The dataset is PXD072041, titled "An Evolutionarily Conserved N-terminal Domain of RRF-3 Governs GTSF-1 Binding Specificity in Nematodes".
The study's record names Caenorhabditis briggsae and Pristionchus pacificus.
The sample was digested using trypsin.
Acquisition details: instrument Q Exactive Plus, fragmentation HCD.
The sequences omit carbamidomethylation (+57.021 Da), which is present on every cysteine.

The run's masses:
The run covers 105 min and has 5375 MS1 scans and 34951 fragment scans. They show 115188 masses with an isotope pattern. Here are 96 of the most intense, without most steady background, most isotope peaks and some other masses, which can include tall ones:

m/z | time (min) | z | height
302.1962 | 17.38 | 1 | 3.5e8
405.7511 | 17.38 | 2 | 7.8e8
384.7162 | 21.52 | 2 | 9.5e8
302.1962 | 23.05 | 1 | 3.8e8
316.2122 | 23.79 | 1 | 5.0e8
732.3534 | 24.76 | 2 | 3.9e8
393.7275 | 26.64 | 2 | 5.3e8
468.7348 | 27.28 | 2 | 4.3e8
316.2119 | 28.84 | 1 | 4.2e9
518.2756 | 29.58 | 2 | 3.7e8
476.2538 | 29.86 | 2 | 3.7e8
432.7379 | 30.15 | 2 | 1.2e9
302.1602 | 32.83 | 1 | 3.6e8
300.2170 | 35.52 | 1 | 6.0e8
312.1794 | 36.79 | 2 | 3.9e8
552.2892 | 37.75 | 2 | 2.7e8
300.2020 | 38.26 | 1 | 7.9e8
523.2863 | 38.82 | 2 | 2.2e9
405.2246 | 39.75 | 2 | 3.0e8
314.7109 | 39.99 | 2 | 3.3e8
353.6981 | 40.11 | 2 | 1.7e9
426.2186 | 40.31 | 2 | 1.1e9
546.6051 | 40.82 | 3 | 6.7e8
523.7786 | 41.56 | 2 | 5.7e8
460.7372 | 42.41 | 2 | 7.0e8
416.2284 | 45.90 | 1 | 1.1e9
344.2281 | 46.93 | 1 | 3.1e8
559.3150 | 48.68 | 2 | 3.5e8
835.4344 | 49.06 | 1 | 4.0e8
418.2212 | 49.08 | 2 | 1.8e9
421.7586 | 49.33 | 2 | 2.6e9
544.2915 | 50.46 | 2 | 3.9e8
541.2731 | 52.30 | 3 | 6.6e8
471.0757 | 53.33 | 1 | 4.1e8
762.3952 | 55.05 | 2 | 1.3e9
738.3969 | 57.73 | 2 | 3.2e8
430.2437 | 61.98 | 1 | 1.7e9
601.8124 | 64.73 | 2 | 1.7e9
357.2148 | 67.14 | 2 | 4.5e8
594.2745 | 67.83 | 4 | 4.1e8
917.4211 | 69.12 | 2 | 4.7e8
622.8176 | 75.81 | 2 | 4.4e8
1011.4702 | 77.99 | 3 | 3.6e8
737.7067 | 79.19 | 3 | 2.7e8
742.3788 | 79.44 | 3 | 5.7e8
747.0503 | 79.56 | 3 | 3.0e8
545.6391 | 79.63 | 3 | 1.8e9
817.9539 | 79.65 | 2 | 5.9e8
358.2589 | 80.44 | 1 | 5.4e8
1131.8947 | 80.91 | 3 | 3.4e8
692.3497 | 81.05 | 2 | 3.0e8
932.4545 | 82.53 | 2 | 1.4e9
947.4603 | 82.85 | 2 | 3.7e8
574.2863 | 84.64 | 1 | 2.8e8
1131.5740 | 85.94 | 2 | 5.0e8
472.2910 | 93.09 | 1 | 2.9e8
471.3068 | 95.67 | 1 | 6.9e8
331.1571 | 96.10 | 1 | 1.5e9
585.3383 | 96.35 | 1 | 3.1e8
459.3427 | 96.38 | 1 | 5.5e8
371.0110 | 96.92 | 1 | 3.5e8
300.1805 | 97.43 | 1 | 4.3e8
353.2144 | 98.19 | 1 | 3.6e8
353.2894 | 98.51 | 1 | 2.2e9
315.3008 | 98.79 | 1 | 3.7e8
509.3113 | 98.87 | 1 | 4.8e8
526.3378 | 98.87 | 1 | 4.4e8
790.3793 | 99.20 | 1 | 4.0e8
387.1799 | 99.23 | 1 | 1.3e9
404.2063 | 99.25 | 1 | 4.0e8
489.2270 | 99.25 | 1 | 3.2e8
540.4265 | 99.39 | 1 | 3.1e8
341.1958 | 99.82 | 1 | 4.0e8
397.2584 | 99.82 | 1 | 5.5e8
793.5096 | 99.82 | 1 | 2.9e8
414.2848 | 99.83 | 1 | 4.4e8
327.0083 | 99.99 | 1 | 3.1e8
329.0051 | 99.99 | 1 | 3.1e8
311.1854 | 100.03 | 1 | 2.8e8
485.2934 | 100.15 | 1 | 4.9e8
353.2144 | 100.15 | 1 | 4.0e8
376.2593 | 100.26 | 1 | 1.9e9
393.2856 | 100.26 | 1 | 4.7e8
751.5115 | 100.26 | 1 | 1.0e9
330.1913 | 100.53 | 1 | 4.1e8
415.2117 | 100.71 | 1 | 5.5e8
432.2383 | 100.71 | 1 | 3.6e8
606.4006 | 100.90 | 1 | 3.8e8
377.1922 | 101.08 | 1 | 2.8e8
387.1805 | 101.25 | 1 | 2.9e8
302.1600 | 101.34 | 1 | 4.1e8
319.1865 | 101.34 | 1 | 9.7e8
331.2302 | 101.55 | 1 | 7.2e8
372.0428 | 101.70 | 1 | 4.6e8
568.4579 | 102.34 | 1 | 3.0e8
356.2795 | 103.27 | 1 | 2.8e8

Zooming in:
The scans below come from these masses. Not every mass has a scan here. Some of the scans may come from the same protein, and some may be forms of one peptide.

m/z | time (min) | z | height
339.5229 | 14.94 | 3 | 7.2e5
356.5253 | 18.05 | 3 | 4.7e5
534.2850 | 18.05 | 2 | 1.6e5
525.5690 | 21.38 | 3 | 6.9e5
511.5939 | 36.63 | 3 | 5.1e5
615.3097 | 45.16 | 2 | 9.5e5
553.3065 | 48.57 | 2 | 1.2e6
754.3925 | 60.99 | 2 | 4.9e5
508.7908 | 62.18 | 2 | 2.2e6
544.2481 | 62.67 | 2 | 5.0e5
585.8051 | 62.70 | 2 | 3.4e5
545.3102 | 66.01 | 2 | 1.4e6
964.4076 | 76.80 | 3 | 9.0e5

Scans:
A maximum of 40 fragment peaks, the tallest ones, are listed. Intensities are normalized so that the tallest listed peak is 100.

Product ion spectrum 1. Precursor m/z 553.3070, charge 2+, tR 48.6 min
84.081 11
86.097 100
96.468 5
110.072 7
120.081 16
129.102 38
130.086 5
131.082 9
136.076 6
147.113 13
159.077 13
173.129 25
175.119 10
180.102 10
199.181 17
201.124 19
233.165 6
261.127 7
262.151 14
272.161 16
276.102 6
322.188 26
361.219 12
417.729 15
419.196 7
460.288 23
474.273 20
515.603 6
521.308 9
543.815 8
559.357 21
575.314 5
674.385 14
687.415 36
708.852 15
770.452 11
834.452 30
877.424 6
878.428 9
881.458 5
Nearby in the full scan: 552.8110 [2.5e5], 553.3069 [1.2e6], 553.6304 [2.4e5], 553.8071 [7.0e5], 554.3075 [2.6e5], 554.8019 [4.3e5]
Ranking:
1. SAIM[+15.9949]QVVVSR (confidence 99%)
Fragment matches: [(175.119, "y1"), (262.151, "y2"), (361.219, "y3"), (460.288, "y4"), (559.357, "y5"), (687.415, "y6"), (834.452, "y7"), (417.729, "y7++"), (474.273, "y8++"), (159.077, "b2"), (272.161, "b3"), (419.196, "b4"), (770.452, "y7-CH4SO"), (131.082, "a2"), (521.308, "prec-CH4SO++"), (261.127, "int. IM[+15.9949]"), (276.102, "int. M[+15.9949]Q"), (86.097, "imm(L/I)")]

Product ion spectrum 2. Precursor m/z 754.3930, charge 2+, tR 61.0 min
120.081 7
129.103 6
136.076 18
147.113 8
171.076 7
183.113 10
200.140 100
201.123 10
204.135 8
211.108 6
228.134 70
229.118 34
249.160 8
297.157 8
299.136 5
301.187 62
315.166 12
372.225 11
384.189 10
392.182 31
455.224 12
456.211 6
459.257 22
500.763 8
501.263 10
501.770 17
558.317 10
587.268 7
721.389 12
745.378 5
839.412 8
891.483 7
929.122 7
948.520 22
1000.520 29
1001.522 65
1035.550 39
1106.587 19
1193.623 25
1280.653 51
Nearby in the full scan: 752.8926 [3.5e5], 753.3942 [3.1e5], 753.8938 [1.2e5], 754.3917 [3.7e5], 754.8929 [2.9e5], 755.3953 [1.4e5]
Ranking:
1. NLSSASGGLYVSAPGK (confidence 99%)
Fragment matches: [(147.113, "y1"), (204.135, "y2"), (301.187, "y3"), (372.225, "y4"), (459.257, "y5"), (721.389, "y7"), (948.520, "y10"), (1035.550, "y11"), (1106.587, "y12"), (1193.623, "y13"), (1280.653, "y14"), (228.134, "b2"), (315.166, "b3"), (129.103, "y1-H2O"), (211.108, "b2-NH3"), (297.157, "b3-H2O"), (384.189, "b4-H2O"), (455.224, "b5-H2O"), (456.211, "b5-NH3"), (200.140, "a2"), (183.113, "int. LS-H2O"), (201.123, "int. LS"), (136.076, "imm(Y)")]

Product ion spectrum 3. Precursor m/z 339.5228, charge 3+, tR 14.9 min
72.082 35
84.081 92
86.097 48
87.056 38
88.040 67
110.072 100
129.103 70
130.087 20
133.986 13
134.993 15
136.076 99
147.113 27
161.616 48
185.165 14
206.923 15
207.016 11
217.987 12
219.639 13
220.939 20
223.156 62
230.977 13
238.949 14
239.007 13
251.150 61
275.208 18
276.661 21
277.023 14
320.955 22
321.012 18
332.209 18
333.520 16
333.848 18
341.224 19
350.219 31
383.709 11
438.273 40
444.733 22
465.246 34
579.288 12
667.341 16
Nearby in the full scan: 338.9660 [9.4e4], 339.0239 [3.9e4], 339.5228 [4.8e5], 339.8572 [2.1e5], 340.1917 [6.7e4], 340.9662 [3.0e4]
Ranking:
1. HIVDNYKK (confidence 99%)
Fragment matches: [(147.113, "y1"), (275.208, "y2"), (438.273, "y3"), (219.639, "y3++"), (276.661, "y4++"), (667.341, "y5"), (383.709, "y6++"), (251.150, "b2"), (350.219, "b3"), (465.246, "b4"), (579.288, "b5"), (129.103, "y1-H2O"), (130.087, "y1-NH3"), (332.209, "b3-H2O"), (223.156, "a2"), (333.520, "prec-H2O+++"), (333.848, "prec-NH3+++"), (72.082, "imm(V)"), (84.081, "imm(K-NH3)"), (86.097, "imm(L/I)"), (87.056, "imm(N)"), (88.040, "imm(D)"), (110.072, "imm(H)"), (136.076, "imm(Y)")]

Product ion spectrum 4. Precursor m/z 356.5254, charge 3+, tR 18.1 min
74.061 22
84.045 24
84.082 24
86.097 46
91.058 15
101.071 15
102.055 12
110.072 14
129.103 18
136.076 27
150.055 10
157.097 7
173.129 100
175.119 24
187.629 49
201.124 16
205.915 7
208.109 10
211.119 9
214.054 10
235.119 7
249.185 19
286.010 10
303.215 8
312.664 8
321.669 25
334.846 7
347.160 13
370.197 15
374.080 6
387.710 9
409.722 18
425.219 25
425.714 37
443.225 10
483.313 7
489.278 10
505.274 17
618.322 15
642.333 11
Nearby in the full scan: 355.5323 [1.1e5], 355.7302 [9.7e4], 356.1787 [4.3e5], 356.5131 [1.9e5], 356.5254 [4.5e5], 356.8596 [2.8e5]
Ranking:
1. SLQPHSGSVR (confidence 85%)
Fragment matches: [(175.119, "y1"), (505.274, "y5"), (642.333, "y6"), (321.669, "y6++"), (370.197, "y7++"), (201.124, "b2"), (312.664, "y6-H2O++"), (425.219, "y8-H2O++"), (425.714, "y8-NH3++"), (173.129, "a2"), (235.119, "int. PH"), (84.045, "imm(Q-NH3)"), (86.097, "imm(L/I)"), (101.071, "imm(Q)"), (110.072, "imm(H)")]

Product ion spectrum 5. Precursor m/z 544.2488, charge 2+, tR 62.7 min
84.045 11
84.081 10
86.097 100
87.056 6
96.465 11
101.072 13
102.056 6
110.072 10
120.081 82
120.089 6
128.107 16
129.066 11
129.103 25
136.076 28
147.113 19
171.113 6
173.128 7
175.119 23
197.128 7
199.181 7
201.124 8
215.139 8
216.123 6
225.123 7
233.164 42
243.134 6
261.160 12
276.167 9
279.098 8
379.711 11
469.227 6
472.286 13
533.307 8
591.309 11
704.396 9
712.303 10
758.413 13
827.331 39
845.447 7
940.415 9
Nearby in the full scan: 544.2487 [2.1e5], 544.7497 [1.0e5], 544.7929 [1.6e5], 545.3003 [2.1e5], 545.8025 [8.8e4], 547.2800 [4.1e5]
Ranking:
1. FLDNEYMR (confidence 98%)
Fragment matches: [(175.119, "y1"), (469.227, "y3"), (712.303, "y5"), (827.331, "y6"), (940.415, "y7"), (261.160, "b2"), (233.164, "a2"), (84.045, "imm(E-H2O)"), (86.097, "imm(L/I)"), (87.056, "imm(N)"), (102.056, "imm(E)"), (120.081, "imm(F)"), (136.076, "imm(Y)")]

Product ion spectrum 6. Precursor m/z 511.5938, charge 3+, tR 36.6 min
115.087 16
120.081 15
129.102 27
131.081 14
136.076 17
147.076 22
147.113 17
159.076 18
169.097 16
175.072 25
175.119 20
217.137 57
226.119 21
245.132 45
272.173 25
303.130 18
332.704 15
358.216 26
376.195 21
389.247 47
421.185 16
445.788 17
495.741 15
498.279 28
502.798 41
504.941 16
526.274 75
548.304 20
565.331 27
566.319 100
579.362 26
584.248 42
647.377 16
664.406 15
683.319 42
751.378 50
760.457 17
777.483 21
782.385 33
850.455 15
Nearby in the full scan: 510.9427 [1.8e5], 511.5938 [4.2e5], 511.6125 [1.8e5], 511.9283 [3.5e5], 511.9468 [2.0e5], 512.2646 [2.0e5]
Ranking:
1. SRPNAPQVVYCNK (confidence 99%)
Fragment matches: [(147.113, "y1"), (131.081, "y2++"), (421.185, "y3"), (584.248, "y4"), (683.319, "y5"), (782.385, "y6"), (526.274, "b5"), (751.378, "b7"), (376.195, "b7++"), (850.455, "b8"), (129.102, "y1-H2O"), (495.741, "y8-NH3++"), (498.279, "a5"), (136.076, "imm(Y)")]

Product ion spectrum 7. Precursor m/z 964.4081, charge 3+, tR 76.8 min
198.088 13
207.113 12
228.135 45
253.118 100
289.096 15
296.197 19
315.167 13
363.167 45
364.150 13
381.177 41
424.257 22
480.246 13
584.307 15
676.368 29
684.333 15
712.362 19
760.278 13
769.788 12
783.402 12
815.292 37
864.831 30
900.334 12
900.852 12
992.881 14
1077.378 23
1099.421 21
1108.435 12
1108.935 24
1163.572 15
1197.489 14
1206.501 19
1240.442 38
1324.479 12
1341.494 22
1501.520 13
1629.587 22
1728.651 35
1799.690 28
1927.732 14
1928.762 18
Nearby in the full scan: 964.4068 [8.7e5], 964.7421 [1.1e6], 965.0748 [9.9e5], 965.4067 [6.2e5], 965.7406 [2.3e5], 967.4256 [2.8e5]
Ranking:
1. SDEYNSHDEYTCQVAQGSGSPVVQSF (confidence 99%)
Fragment matches: [(253.118, "y2"), (381.177, "y3"), (480.246, "y4"), (676.368, "y6"), (1163.572, "y12"), (1077.378, "b9"), (1240.442, "b10"), (1341.494, "b11"), (1501.520, "b12"), (1629.587, "b13"), (815.292, "b13++"), (1728.651, "b14"), (864.831, "b14++"), (1799.690, "b15"), (900.334, "b15++"), (1927.732, "b16"), (992.881, "b17++"), (1108.435, "b20++"), (1206.501, "b22++"), (363.167, "y3-H2O"), (364.150, "y3-NH3"), (1324.479, "b11-NH3"), (1099.421, "b20-H2O++"), (1197.489, "b22-H2O++"), (228.135, "int. QV"), (289.096, "int. CQ"), (296.197, "int. PVV"), (315.167, "int. VQS"), (424.257, "int. PVVQ"), (1108.935, "b20++ isotope")]

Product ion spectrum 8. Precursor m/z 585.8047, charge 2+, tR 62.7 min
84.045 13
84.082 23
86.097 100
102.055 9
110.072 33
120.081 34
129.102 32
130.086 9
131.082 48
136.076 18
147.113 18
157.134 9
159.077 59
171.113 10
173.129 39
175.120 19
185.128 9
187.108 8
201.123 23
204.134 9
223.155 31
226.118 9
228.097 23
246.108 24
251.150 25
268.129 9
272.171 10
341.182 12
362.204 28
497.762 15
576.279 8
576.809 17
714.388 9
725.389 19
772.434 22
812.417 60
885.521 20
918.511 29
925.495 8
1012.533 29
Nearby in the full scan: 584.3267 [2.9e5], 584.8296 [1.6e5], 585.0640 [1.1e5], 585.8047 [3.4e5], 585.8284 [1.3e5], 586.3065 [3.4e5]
Ranking:
1. SASLSSYISAGK (confidence 99%)
Fragment matches: [(147.113, "y1"), (204.134, "y2"), (362.204, "y4"), (725.389, "y7"), (812.417, "y8"), (925.495, "y9"), (1012.533, "y10"), (159.077, "b2"), (246.108, "b3"), (129.102, "y1-H2O"), (130.086, "y1-NH3"), (187.108, "y2-NH3"), (497.762, "y10-H2O++"), (228.097, "b3-H2O"), (341.182, "b4-H2O"), (131.082, "a2"), (173.129, "int. SL-CO"), (201.123, "int. SL"), (84.082, "imm(K-NH3)"), (86.097, "imm(L/I)"), (136.076, "imm(Y)")]

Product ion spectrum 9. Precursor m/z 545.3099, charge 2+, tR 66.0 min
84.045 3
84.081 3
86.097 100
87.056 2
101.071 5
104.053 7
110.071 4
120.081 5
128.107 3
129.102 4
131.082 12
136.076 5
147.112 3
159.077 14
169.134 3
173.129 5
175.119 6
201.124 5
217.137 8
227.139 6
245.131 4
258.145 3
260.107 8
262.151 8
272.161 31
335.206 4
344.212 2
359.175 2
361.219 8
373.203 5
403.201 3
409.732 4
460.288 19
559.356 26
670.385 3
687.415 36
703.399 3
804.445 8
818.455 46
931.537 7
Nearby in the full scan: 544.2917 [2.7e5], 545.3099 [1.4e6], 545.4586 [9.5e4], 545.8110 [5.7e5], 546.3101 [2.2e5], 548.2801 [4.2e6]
Relative to scan 1, this peptide measures about 15.99 Da lighter. Recurring here: scan 1's b2, b3, y1, y2, y3, y4, y5 and y6. Shifted by that mass, divided by the ion's charge: scan 1's b4 to 403.201, y7 to 818.455, y7++ to 409.732.
Ranking:
1. SAIMQVVVSR (confidence 99%)
Fragment matches: [(175.119, "y1"), (262.151, "y2"), (361.219, "y3"), (460.288, "y4"), (559.356, "y5"), (687.415, "y6"), (344.212, "y6++"), (818.455, "y7"), (409.732, "y7++"), (931.537, "y8"), (159.077, "b2"), (272.161, "b3"), (403.201, "b4"), (670.385, "y6-NH3"), (335.206, "y6-H2O++"), (131.082, "a2"), (217.137, "int. IM-CO"), (245.131, "int. IM"), (260.107, "int. MQ"), (359.175, "int. MQV"), (84.045, "imm(Q-NH3)"), (86.097, "imm(L/I)"), (101.071, "imm(Q)"), (104.053, "imm(M)")]

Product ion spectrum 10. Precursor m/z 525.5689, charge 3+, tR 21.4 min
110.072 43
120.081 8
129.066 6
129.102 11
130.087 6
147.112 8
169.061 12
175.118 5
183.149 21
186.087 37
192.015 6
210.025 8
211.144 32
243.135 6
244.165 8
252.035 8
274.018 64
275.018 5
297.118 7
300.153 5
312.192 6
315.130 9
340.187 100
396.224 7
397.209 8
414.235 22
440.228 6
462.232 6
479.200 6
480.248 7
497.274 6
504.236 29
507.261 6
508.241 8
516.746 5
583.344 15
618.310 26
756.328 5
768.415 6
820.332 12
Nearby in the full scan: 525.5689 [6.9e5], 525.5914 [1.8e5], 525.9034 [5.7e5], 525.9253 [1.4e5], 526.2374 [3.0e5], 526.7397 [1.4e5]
Ranking:
1. HM[+15.9949]TESAFHPSTGEK (confidence 60%)
Fragment matches: [(147.112, "y1"), (618.310, "y6"), (820.332, "b7"), (479.200, "b8++"), (129.102, "y1-H2O"), (130.087, "y1-NH3"), (504.236, "y5-NH3"), (756.328, "b7-CH4SO"), (110.072, "imm(H)"), (120.081, "imm(F)")]

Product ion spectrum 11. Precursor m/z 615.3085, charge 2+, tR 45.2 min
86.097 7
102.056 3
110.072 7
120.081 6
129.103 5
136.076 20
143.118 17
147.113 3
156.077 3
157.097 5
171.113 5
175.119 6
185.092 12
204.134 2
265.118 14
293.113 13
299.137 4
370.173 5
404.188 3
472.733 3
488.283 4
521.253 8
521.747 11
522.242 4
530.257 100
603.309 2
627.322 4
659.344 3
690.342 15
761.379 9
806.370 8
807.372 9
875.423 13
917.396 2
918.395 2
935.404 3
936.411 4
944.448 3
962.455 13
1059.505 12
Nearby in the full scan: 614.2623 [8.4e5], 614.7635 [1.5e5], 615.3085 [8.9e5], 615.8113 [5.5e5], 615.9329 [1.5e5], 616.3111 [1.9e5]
Ranking:
1. GLPSNASDEAIR (confidence 99%)
Fragment matches: [(175.119, "y1"), (488.283, "y4"), (603.309, "y5"), (690.342, "y6"), (761.379, "y7"), (875.423, "y8"), (962.455, "y9"), (1059.505, "y10"), (530.257, "y10++"), (171.113, "b2"), (944.448, "y9-H2O"), (521.253, "y10-H2O++"), (521.747, "y10-NH3++"), (143.118, "a2"), (157.097, "int. PS-CO"), (185.092, "int. PS"), (299.137, "int. PSN"), (370.173, "int. PSNA"), (86.097, "imm(L/I)"), (102.056, "imm(E)")]

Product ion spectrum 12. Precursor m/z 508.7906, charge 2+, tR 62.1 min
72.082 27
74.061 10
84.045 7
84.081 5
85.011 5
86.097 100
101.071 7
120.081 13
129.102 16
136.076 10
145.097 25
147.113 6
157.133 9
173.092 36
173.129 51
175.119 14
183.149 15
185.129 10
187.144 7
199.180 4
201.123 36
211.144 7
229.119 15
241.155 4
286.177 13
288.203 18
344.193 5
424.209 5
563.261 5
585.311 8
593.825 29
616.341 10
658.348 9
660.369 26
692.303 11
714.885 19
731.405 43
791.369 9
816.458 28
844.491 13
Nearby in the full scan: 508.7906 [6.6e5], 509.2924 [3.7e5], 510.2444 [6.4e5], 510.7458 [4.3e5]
Ranking:
1. TAIAGSIDLR (confidence 99%)
Fragment matches: [(175.119, "y1"), (288.203, "y2"), (660.369, "y6"), (731.405, "y7"), (844.491, "y8"), (173.092, "b2"), (286.177, "b3"), (74.061, "a1"), (145.097, "a2"), (157.133, "int. AI-CO"), (173.129, "int. SI-CO"), (185.129, "int. AI"), (201.123, "int. SI"), (229.119, "int. ID"), (86.097, "imm(L/I)")]

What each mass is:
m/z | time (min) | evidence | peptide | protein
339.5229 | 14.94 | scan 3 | HIVDNYKK | Sidoreflexin (A0A454Y1Y9)
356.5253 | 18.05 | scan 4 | SLQPHSGSVR | Mvk-1 (A0A2A6CI91)
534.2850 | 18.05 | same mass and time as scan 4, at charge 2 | SLQPHSGSVR | Mvk-1 (A0A2A6CI91)
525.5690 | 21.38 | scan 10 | HM[+15.9949]TESAFHPSTGEK (uncertain) | Sidoreflexin (A0A454Y1Y9), if the peptide is right
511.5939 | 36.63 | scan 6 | SRPNAPQVVYCNK | Sidoreflexin (A0A454Y1Y9)
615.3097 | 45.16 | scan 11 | GLPSNASDEAIR | Hydrolase (A0A2A6CID6)
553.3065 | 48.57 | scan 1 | SAIM[+15.9949]QVVVSR | Sidoreflexin (A0A454Y1Y9)
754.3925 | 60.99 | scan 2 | NLSSASGGLYVSAPGK | Mvk-1 (A0A2A6CI91)
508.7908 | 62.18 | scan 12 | TAIAGSIDLR | Mvk-1 (A0A2A6CI91)
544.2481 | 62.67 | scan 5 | FLDNEYMR | Hydrolase (A0A2A6CID6)
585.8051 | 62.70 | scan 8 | SASLSSYISAGK | Mvk-1 (A0A2A6CI91)
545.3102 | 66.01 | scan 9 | SAIMQVVVSR | Sidoreflexin (A0A454Y1Y9)
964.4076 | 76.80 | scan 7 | SDEYNSHDEYTCQVAQGSGSPVVQSF | -

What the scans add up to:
- Scans 1, 3, 6 and 9: 3 peptides of Sidoreflexin (WBGene00102657, A0A454Y1Y9, Pristionchus pacificus). These scans cover residues 52-59, 226-235 and 310-322 of its 324 residues. Scan 10 may belong here too.
- Scans 2, 4, 8 and 12: 4 peptides of Mvk-1 (WBGene00104011, A0A2A6CI91, Pristionchus pacificus). These scans cover residues 74-89, 103-112 and 497-518 of its 680 residues.
- Scans 5 and 11: 2 peptides of Hydrolase (WBGene00276345, A0A2A6CID6, Pristionchus pacificus). These scans cover residues 562-569 and 905-916 of its 955 residues.